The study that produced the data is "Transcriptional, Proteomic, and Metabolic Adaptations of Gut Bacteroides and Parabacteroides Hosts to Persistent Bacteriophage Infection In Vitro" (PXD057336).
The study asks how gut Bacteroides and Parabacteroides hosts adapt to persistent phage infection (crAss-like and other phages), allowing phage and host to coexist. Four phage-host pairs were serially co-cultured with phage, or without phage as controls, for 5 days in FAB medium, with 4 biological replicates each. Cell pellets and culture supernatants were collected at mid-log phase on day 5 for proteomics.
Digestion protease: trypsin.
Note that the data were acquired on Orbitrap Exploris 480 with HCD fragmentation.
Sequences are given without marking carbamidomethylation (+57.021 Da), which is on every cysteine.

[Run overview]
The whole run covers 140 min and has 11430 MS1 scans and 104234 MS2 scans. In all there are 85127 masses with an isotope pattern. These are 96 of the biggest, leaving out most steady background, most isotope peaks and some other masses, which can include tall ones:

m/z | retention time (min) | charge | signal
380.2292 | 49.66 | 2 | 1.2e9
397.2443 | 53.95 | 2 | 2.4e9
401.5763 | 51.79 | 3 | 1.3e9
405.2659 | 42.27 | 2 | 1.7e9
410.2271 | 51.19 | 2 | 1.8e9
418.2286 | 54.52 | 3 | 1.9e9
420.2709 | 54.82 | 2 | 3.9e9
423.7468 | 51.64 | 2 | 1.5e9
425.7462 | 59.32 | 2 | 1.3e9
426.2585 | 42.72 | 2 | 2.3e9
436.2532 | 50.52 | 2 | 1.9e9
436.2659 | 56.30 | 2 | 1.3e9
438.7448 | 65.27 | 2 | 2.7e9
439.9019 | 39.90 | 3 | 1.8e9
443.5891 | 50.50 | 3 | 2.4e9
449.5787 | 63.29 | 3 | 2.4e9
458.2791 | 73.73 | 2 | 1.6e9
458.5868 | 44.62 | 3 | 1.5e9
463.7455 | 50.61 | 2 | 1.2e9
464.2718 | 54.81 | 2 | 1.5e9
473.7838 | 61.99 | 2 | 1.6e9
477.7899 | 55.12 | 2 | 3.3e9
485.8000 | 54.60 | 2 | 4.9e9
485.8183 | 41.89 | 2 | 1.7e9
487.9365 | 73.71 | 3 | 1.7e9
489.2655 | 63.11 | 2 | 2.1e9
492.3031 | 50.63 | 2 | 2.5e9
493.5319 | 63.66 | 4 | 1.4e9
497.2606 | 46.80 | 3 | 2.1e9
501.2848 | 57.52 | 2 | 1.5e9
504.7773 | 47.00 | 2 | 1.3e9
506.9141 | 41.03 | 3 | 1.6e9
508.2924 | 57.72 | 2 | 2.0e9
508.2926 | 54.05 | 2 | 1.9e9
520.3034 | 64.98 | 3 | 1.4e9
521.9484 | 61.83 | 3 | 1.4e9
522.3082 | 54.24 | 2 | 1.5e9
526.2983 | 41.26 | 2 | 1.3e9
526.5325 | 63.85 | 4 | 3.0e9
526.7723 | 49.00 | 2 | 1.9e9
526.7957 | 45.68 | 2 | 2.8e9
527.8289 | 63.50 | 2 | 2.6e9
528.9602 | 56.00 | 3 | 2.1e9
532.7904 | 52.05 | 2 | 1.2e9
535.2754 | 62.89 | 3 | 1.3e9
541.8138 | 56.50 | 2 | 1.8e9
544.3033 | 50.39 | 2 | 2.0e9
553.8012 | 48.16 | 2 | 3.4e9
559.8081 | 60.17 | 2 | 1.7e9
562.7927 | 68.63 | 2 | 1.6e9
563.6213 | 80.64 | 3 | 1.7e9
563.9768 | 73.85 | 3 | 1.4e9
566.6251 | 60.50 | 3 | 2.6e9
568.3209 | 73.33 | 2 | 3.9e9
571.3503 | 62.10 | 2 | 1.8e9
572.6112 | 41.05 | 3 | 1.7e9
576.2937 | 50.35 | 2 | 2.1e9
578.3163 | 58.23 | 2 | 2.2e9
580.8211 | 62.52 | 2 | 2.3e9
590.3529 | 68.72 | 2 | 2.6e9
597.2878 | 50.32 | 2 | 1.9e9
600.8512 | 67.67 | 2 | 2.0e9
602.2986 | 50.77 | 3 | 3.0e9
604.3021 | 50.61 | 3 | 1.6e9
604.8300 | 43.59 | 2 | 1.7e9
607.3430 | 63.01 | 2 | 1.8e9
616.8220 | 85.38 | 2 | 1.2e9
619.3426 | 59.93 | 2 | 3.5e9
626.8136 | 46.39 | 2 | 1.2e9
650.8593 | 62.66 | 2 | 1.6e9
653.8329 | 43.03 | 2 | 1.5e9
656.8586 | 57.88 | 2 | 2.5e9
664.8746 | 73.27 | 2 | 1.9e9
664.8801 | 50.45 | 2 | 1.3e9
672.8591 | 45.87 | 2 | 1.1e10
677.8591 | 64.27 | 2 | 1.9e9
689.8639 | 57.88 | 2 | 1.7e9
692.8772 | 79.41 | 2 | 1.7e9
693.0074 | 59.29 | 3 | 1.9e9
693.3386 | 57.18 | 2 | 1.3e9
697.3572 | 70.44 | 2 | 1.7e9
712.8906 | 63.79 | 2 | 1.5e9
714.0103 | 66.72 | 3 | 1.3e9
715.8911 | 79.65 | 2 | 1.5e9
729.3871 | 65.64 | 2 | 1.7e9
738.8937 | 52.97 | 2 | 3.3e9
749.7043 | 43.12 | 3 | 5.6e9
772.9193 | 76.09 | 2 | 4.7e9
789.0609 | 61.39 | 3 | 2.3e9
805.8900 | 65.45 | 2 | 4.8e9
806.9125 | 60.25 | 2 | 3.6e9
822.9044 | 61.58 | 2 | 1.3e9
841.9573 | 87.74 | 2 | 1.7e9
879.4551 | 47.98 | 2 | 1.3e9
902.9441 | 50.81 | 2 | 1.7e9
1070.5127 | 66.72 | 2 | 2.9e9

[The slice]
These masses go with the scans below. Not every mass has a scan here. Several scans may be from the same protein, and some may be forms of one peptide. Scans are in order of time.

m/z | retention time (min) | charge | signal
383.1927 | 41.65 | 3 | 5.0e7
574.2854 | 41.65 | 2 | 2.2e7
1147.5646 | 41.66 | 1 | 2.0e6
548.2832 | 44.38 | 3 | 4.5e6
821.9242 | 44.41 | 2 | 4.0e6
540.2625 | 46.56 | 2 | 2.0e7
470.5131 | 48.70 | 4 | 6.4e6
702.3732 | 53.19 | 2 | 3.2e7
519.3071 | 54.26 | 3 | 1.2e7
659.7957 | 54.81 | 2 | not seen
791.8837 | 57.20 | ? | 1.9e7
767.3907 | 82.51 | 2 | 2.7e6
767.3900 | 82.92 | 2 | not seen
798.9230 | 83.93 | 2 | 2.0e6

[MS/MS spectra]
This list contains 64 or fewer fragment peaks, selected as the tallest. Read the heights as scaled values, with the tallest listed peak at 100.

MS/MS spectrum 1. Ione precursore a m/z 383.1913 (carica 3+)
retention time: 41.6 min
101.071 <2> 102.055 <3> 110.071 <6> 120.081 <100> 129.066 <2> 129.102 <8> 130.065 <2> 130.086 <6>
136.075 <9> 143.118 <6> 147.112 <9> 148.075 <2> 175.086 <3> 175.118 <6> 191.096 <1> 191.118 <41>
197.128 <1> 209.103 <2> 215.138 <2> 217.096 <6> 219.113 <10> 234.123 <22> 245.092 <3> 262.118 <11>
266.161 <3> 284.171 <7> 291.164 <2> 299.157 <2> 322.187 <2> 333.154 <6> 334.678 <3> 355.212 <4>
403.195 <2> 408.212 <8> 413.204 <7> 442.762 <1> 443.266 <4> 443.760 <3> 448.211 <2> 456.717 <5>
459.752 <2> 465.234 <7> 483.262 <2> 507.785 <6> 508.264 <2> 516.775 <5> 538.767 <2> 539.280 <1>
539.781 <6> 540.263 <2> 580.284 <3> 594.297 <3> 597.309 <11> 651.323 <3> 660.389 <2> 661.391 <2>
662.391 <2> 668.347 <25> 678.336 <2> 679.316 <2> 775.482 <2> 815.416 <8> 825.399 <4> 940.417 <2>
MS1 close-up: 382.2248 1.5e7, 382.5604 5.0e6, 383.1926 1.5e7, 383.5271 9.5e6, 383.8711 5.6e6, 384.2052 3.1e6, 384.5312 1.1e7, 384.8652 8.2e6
Annotated peaks: 147.112 y1 | 284.171 y2 | 355.212 y3 | 483.262 y4 | 597.309 y5 | 299.157 y5²⁺ | 668.347 y6 | 334.678 y6²⁺ | 815.416 y7 | 408.212 y7²⁺ | 465.234 y8²⁺ | 538.767 y9²⁺ | 219.113 b2 | 333.154 b3 | 129.102 y1-H2O | 130.086 y1-NH3 | 266.161 y2-H2O | 580.284 y5-NH3 | 651.323 y6-NH3 | 456.717 y8-NH3²⁺ | 191.118 a2 | 209.103 internal-AH | 234.123 internal-FN-CO | 262.118 internal-FN | 101.071 imm(Q) | 110.071 imm(H) | 120.081 imm(F)
Peptide call: AFNFANQAHK, 99%
Source protein: Putative GTP diphosphokinase (HMPREF2531_02589, A0A139LDG1, Bacteroides intestinalis)

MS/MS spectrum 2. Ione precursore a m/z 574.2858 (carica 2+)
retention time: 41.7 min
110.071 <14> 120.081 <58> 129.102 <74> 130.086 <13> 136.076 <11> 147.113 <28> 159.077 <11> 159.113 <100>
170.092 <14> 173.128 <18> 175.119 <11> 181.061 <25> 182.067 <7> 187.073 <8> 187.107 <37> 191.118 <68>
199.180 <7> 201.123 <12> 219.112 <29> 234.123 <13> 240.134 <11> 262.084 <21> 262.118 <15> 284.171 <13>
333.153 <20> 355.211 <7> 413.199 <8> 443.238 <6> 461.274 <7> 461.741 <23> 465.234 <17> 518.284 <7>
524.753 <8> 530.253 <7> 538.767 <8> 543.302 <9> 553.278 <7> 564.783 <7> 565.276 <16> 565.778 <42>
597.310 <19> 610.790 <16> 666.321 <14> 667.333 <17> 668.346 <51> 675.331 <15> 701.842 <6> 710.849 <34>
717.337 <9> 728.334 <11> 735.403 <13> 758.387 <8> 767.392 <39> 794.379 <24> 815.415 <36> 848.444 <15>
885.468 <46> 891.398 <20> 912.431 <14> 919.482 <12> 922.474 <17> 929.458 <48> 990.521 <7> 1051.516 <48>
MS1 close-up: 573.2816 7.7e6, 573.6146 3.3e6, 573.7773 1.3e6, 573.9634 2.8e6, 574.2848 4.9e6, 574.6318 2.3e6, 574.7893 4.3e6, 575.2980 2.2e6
Same neutral mass as scan 1, at another charge and at about the same time. The peaks in common include that scan's y1, y2, y3, y5, y6, y7, y8²⁺ and y9²⁺.
Annotated peaks: 147.113 y1 | 284.171 y2 | 355.211 y3 | 597.310 y5 | 668.346 y6 | 815.415 y7 | 929.458 y8 | 465.234 y8²⁺ | 538.767 y9²⁺ | 219.112 b2 | 333.153 b3 | 129.102 y1-H2O | 130.086 y1-NH3 | 912.431 y8-NH3 | 530.253 y9-NH3²⁺ | 191.118 a2 | 565.276 precursor-H2O²⁺ | 565.778 precursor-NH3²⁺ | 110.071 imm(H) | 120.081 imm(F)
Peptide call: AFNFANQAHK, 99%
Source protein: Putative GTP diphosphokinase (HMPREF2531_02589, A0A139LDG1, Bacteroides intestinalis)

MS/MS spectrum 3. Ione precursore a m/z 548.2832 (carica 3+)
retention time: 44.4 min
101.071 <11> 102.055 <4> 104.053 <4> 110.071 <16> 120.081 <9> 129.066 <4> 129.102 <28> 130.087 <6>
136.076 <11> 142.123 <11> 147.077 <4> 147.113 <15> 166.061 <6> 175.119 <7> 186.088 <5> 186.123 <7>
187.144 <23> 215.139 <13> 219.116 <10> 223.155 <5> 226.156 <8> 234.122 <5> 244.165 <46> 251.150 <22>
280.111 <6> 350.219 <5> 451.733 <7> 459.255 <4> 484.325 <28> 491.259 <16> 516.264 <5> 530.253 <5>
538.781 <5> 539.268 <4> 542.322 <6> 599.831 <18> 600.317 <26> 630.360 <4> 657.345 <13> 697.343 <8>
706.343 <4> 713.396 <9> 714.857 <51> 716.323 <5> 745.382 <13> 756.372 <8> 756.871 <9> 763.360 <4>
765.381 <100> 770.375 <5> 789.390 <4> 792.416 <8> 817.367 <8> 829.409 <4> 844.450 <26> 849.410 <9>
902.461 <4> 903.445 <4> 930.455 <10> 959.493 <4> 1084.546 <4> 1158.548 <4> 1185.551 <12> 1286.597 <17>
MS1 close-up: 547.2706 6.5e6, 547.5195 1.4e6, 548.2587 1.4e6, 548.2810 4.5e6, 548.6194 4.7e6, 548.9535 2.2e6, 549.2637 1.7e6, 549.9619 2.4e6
Annotated peaks: 147.113 y1 | 244.165 y2 | 713.396 y7 | 542.322 y10²⁺ | 599.831 y11²⁺ | 657.345 y12²⁺ | 714.857 y13²⁺ | 765.381 y14²⁺ | 215.139 b2 | 716.323 b6 | 817.367 b7 | 930.455 b8 | 129.102 y1-H2O | 130.087 y1-NH3 | 226.156 y2-H2O | 706.343 y13-NH3²⁺ | 756.372 y14-H2O²⁺ | 756.871 y14-NH3²⁺ | 187.144 a2 | 902.461 a8 | 186.088 internal-GQ | 484.325 internal-RTII | 101.071 imm(Q)
Peptide call: ITDDDRTIIGNGQPK, 99%
Source protein: TonB dependent receptor (BILFYP9_04037, A0A6N2X0C8, Bacteroides intestinalis)

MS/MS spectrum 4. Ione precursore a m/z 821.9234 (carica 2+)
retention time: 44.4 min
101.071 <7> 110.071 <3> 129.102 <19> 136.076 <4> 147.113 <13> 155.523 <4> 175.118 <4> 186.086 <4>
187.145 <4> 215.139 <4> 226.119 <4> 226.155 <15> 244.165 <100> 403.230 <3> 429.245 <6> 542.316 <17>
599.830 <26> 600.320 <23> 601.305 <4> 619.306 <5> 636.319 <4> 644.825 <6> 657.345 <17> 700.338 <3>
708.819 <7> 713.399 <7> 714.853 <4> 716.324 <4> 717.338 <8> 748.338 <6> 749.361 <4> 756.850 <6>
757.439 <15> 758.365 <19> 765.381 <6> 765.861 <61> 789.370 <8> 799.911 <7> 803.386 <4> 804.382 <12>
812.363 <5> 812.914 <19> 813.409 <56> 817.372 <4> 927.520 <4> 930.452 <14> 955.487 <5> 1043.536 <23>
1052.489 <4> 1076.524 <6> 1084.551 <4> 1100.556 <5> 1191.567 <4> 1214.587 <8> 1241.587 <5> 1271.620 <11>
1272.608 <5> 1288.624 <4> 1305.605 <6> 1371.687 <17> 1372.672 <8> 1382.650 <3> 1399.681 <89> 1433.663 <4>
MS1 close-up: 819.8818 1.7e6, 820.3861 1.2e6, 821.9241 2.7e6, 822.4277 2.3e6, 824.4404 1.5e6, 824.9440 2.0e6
The same neutral mass as scan 3, at another charge and at about the same time. Recurring here: that scan's y1, y2, y7, y10²⁺, y11²⁺, y12²⁺, y13²⁺ and y14²⁺.
Annotated peaks: 147.113 y1 | 244.165 y2 | 429.245 y4 | 713.399 y7 | 927.520 y9 | 542.316 y10²⁺ | 599.830 y11²⁺ | 657.345 y12²⁺ | 714.853 y13²⁺ | 765.381 y14²⁺ | 215.139 b2 | 716.324 b6 | 817.372 b7 | 930.452 b8 | 1043.536 b9 | 1100.556 b10 | 1271.620 b12 | 636.319 b12²⁺ | 1399.681 b13 | 700.338 b13²⁺ | 129.102 y1-H2O | 226.155 y2-H2O | 1382.650 b13-NH3 | 187.145 a2 | 789.370 a7 | 1371.687 a13 | 812.914 precursor-H2O²⁺ | 813.409 precursor-NH3²⁺ | 186.086 internal-GQ | 226.119 internal-QP | 101.071 imm(Q)
Peptide call: ITDDDRTIIGNGQPK, 99%
Source protein: TonB dependent receptor (BILFYP9_04037, A0A6N2X0C8, Bacteroides intestinalis)

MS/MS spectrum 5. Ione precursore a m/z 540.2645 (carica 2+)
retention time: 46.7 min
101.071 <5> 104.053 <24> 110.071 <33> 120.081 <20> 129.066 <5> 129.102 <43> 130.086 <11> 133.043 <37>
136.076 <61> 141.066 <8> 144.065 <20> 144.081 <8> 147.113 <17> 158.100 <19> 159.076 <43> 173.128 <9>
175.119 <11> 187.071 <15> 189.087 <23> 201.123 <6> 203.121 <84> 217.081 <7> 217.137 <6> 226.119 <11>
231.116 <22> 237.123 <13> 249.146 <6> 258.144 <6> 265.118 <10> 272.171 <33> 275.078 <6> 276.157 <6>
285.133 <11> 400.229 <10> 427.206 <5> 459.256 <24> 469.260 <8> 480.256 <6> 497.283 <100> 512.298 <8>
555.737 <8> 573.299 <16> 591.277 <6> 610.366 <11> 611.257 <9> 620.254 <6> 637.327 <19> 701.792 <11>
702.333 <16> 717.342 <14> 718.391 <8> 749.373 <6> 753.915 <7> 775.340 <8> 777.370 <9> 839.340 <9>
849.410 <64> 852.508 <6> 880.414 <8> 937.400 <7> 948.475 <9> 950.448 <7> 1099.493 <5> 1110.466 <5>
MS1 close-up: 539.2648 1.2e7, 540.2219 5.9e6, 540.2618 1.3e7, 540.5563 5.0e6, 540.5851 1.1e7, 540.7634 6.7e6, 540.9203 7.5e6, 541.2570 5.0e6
Annotated peaks: 147.113 y1 | 459.256 y4 | 573.299 y5 | 849.410 y7 | 948.475 y8 | 231.116 b2 | 129.102 y1-H2O | 130.086 y1-NH3 | 203.121 a2 | 101.071 imm(Q) | 104.053 imm(M) | 120.081 imm(F)
Peptide call: MVFENPQSK, 99%
Source protein: TonB dependent receptor (BILFYP9_04037, A0A6N2X0C8, Bacteroides intestinalis)
Probably co-isolated: DACGGCFNKIPPQR, 3+, precursor 540.58. Ions: 175.119 y1 | 187.071 b2 | 400.229 y3 | 497.283 y4 | 610.366 y5 | 852.508 y7

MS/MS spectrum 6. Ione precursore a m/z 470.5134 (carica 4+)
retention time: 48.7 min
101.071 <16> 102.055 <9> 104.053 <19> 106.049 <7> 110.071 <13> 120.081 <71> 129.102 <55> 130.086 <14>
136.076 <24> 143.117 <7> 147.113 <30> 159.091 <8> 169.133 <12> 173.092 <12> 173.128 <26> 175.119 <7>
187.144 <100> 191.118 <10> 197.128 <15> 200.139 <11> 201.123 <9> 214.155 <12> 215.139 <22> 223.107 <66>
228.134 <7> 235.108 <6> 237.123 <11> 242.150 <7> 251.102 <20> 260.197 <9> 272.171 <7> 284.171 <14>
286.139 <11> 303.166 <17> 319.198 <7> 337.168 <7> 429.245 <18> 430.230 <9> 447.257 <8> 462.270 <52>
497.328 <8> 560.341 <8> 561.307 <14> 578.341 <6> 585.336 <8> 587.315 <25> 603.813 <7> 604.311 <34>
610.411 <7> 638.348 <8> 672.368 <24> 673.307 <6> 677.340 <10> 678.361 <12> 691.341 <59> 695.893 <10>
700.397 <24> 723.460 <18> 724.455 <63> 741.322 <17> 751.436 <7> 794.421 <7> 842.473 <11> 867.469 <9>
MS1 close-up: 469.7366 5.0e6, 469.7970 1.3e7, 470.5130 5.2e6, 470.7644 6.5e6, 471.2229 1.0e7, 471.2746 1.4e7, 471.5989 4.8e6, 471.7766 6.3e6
Annotated peaks: 147.113 y1 | 319.198 y3 | 447.257 y4 | 560.341 y5 | 603.813 b10²⁺ | 129.102 y1-H2O | 130.086 y1-NH3 | 200.139 y2-H2O | 201.123 y2-NH3 | 429.245 y4-H2O | 430.230 y4-NH3 | 191.118 a2 | 101.071 imm(Q) | 102.055 imm(E) | 120.081 imm(F) | 136.076 imm(Y)
Peptide call: FANKEEYKPVIIQTAK, 90%
Source protein: Unsaturated chondroitin disaccharide hydrolase (BILFYP9_04050, A0A6N2X0P4, Bacteroides intestinalis)

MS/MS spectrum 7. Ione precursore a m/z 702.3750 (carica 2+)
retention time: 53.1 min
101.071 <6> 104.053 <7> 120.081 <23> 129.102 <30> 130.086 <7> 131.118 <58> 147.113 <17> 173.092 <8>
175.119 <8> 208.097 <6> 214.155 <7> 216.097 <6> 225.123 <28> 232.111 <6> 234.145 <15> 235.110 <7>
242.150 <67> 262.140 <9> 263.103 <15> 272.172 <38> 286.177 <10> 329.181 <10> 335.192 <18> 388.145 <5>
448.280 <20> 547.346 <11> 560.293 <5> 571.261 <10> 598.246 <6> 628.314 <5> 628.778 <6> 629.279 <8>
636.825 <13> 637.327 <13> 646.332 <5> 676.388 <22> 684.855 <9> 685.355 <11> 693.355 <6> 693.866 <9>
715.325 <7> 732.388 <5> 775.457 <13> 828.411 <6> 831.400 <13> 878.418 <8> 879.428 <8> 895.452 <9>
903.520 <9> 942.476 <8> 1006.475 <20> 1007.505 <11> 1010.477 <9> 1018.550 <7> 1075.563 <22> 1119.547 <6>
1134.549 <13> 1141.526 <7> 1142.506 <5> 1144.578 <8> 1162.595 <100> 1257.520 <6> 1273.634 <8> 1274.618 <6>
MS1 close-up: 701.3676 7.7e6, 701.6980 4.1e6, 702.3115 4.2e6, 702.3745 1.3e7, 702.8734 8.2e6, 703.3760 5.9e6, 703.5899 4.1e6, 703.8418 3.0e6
Annotated peaks: 147.113 y1 | 234.145 y2 | 335.192 y3 | 448.280 y4 | 547.346 y5 | 676.388 y6 | 775.457 y7 | 903.520 y8 | 1018.550 y9 | 1075.563 y10 | 1162.595 y11 | 242.150 b2 | 329.181 b3 | 129.102 y1-H2O | 130.086 y1-NH3 | 1144.578 y11-H2O | 1273.634 y12-NH3 | 636.825 y12-H2O²⁺ | 225.123 b2-NH3 | 214.155 a2 | 693.866 precursor-NH3²⁺ | 216.097 internal-QS | 388.145 internal-QSGD | 101.071 imm(Q) | 637.327 y12-H2O²⁺ iso1
Peptide call: LQSGDQVEVLTSK, 99%
Source protein: Putative GTP diphosphokinase (HMPREF2531_02589, A0A139LDG1, Bacteroides intestinalis)
Probably co-isolated: FDMDYNKDIDK, 2+, precursor 702.31. Ions: 262.140 y2 | 263.103 b2 | 732.388 y6 | 895.452 y7 | 1010.477 y8 | 1141.526 y9

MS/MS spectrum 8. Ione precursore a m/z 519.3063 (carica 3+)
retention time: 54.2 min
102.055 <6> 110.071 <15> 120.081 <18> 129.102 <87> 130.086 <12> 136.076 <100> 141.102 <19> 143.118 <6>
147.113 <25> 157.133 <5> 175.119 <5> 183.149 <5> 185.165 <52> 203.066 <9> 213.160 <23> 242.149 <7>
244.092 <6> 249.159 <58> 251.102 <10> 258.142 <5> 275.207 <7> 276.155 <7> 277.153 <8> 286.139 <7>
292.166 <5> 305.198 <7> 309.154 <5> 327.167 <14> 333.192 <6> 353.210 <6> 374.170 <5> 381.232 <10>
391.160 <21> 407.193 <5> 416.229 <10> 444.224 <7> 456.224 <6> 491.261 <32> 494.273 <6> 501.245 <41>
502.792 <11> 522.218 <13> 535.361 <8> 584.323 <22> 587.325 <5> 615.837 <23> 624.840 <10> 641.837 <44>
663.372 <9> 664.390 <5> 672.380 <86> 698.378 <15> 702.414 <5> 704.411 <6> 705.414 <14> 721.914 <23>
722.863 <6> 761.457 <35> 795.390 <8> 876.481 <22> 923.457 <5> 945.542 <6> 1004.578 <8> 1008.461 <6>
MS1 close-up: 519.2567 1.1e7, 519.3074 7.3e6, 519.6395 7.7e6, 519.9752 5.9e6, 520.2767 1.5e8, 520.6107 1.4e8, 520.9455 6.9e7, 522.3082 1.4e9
Annotated peaks: 147.113 y1 | 276.155 y2 | 702.414 y6 | 945.542 y8 | 587.325 y10²⁺ | 615.837 y11²⁺ | 672.380 y12²⁺ | 721.914 y13²⁺ | 213.160 b2 | 129.102 y1-H2O | 130.086 y1-NH3 | 258.142 y2-H2O | 663.372 y12-H2O²⁺ | 185.165 a2 | 286.139 internal-LGD | 102.055 imm(E)
Peptide call: IVLGDLDKNALKEK, 99%
Source protein: Putative GTP diphosphokinase (HMPREF2531_02589, A0A139LDG1, Bacteroides intestinalis)
Probably co-isolated: YIDYKDPEFLKK, 3+, precursor 520.28. Ions: 275.207 y2 | 277.153 b2 | 535.361 y4 | 761.457 y6 | 876.481 y7 | 1004.578 y8

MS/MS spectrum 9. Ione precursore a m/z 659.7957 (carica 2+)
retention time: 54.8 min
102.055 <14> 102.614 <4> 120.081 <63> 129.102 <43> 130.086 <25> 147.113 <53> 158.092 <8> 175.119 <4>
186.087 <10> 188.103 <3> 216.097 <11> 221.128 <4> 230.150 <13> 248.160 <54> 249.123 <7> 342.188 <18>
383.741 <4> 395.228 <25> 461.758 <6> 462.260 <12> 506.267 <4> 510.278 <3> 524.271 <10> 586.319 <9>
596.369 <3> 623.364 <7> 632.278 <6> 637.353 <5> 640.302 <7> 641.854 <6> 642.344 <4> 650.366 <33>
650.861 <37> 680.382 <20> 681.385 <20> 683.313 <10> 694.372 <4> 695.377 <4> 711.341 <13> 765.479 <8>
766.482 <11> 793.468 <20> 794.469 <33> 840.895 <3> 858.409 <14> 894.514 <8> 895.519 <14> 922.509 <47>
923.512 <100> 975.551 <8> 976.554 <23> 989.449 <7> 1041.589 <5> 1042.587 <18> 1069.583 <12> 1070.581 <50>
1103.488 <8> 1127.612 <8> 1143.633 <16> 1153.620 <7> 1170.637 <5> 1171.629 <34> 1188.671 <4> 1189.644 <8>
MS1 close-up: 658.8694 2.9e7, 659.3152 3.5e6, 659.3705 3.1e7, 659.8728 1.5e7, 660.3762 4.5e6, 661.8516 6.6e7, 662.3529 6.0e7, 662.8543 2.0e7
Annotated peaks: 175.119 y1 | 640.302 y5 | 711.341 y6 | 858.409 y7 | 989.449 y8 | 1103.488 y9 | 216.097 b2 | 158.092 y1-NH3 | 188.103 a2 | 120.081 imm(F)
Peptide call: NTNMFASYTNR, 90%
Source protein: TonB dependent receptor (BILFYP9_04037, A0A6N2X0C8, Bacteroides intestinalis)
Probably co-isolated: NARPALGIEFTK, 2+, precursor 658.87. Ions: 147.113 y1 | 186.087 b2 | 248.160 y2 | 342.188 b3 | 395.228 y3 | 510.278 b5 | 524.271 y4 | 623.364 b6 | 637.353 y5 | 680.382 b7 | 694.372 y6 | 793.468 b8 | 922.509 b9 | 975.551 y9 | 1069.583 b10

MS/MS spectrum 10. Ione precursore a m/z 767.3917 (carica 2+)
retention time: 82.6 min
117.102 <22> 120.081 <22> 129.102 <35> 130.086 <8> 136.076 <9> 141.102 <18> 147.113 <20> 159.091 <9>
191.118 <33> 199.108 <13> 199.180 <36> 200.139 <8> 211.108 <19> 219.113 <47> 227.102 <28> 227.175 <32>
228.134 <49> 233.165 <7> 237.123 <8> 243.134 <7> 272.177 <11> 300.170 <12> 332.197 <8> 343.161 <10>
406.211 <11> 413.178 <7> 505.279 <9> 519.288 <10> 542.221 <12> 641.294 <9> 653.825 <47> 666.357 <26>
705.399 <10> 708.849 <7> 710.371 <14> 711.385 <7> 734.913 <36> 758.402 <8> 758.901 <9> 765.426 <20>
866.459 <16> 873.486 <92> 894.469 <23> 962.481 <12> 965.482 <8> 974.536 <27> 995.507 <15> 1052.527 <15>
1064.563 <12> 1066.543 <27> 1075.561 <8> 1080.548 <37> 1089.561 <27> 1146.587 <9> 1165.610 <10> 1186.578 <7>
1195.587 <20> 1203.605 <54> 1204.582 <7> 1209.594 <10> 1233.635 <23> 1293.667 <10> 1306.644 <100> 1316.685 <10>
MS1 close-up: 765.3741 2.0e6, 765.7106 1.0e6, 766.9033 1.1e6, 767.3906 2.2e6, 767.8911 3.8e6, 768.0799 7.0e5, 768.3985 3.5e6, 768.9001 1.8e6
Annotated peaks: 519.288 y5 | 666.357 y6 | 765.426 y7 | 894.469 y8 | 1080.548 y9 | 1209.594 y10 | 1306.644 y11 | 653.825 y11²⁺ | 228.134 b2 | 708.849 y12-H2O²⁺ | 211.108 b2-NH3 | 200.139 a2 | 542.221 internal-PEWE | 641.294 internal-PEWEV | 120.081 imm(F) | 159.091 imm(W)
Peptide call: VQPEWEVFATTAR, 99%
Source protein: Putative GTP diphosphokinase (HMPREF2531_02589, A0A139LDG1, Bacteroides intestinalis)
Probably co-isolated: AFINDTPASLVQMK, 2+, precursor 767.90. Ions: 147.113 y1 | 219.113 b2 | 332.197 b3 | 406.211 y3 | 505.279 y4 | 705.399 y6 | 873.486 y8 | 974.536 y9 | 1089.561 y10 | 1203.605 y11 | 1316.685 y12

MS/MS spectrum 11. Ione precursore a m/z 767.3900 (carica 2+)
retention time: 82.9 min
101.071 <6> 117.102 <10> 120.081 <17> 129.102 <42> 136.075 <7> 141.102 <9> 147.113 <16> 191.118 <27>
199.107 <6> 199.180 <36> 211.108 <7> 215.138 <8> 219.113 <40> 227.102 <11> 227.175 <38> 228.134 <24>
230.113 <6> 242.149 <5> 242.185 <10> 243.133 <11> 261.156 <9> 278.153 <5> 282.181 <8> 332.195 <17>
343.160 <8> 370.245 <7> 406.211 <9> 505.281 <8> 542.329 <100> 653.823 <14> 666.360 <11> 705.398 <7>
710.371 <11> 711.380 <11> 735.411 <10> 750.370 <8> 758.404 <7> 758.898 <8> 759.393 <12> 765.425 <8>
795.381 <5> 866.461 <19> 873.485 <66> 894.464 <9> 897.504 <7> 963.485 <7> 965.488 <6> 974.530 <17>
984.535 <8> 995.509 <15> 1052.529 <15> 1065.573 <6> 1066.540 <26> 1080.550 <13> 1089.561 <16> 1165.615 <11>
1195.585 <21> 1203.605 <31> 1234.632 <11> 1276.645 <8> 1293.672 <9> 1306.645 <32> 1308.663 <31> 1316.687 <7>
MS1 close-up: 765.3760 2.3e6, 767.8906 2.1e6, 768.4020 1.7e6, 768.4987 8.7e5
Same precursor as scan 10 and at about the same time. The peaks in common include scan 10's b2, y6, y7, y8, y9, y11 and y11²⁺.
Annotated peaks: 666.360 y6 | 765.425 y7 | 894.464 y8 | 1080.550 y9 | 1306.645 y11 | 653.823 y11²⁺ | 228.134 b2 | 211.108 b2-NH3 | 101.071 imm(Q) | 120.081 imm(F)
Peptide call: VQPEWEVFATTAR, 90%
Source protein: Putative GTP diphosphokinase (HMPREF2531_02589, A0A139LDG1, Bacteroides intestinalis)
Probably co-isolated: AFINDTPASLVQMK, 2+, precursor 767.90. Ions: 147.113 y1 | 219.113 b2 | 278.153 y2 | 332.195 b3 | 406.211 y3 | 505.281 y4 | 705.398 y6 | 873.485 y8 | 974.530 y9 | 1089.561 y10 | 1203.605 y11 | 1316.687 y12

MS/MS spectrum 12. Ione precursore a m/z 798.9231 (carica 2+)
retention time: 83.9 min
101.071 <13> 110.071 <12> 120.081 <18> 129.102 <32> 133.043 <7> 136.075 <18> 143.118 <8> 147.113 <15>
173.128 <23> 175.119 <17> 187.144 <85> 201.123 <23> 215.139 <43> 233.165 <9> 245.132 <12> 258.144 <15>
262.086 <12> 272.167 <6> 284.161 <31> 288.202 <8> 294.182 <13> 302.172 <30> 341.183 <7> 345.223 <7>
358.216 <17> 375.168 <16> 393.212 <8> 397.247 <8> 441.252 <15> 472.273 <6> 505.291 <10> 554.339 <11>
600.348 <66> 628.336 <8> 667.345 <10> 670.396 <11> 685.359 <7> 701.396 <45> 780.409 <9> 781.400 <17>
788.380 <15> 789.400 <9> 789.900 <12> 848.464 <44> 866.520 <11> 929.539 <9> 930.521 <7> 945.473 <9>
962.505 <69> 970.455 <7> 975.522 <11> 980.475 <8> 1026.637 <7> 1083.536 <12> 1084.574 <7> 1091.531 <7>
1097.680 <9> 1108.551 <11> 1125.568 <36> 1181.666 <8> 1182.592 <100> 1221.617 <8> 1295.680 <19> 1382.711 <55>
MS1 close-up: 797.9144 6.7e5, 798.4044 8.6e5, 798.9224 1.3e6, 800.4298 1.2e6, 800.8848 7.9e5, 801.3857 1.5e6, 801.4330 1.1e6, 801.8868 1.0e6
Annotated peaks: 175.119 y1 | 288.202 y2 | 600.348 y5 | 701.396 y6 | 848.464 y7 | 962.505 y8 | 1125.568 y9 | 1182.592 y10 | 1295.680 y11 | 1382.711 y12 | 215.139 b2 | 302.172 b3 | 472.273 b5 | 945.473 y8-NH3 | 1108.551 y9-NH3 | 284.161 b3-H2O | 397.247 b4-H2O | 980.475 b9-NH3 | 187.144 a2 | 173.128 internal-IS-CO | 201.123 internal-IS | 258.144 internal-SLG | 120.081 imm(F) | 136.075 imm(Y)
Peptide call: TISLGYNFTPNTLR, 99%
Source protein: TonB dependent receptor (BILFYP9_04037, A0A6N2X0C8, Bacteroides intestinalis)

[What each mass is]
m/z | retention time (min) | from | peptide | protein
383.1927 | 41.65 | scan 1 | AFNFANQAHK | Putative GTP diphosphokinase (A0A139LDG1)
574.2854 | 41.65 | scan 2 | AFNFANQAHK | Putative GTP diphosphokinase (A0A139LDG1)
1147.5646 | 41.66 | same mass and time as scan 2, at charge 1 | AFNFANQAHK | Putative GTP diphosphokinase (A0A139LDG1)
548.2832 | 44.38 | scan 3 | ITDDDRTIIGNGQPK | TonB dependent receptor (A0A6N2X0C8)
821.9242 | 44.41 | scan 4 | ITDDDRTIIGNGQPK | TonB dependent receptor (A0A6N2X0C8)
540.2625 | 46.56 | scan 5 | MVFENPQSK | TonB dependent receptor (A0A6N2X0C8)
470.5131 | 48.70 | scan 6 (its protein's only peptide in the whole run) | FANKEEYKPVIIQTAK | Unsaturated chondroitin disaccharide hydrolase (A0A6N2X0P4) (rests on one peptide)
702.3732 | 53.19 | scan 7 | LQSGDQVEVLTSK | Putative GTP diphosphokinase (A0A139LDG1)
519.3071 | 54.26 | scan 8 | IVLGDLDKNALKEK | Putative GTP diphosphokinase (A0A139LDG1)
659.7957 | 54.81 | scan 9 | NTNMFASYTNR | TonB dependent receptor (A0A6N2X0C8)
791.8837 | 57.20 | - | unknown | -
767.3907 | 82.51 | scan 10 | VQPEWEVFATTAR | Putative GTP diphosphokinase (A0A139LDG1)
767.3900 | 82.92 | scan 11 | VQPEWEVFATTAR | Putative GTP diphosphokinase (A0A139LDG1)
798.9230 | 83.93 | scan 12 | TISLGYNFTPNTLR | TonB dependent receptor (A0A6N2X0C8)

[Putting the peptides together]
- Scans 1, 2, 7, 8, 10 and 11: 4 peptides of Putative GTP diphosphokinase (HMPREF2531_02589, A0A139LDG1, Bacteroides intestinalis). These scans cover residues 54-63, 471-483, 487-499 and 563-576 of its 762 residues.
- Scans 3, 4, 5, 9 and 12: 4 peptides of TonB dependent receptor (BILFYP9_04037, A0A6N2X0C8, Bacteroides intestinalis). These scans cover residues 883-897, 931-939, 941-951 and 987-1000 of its 1059 residues.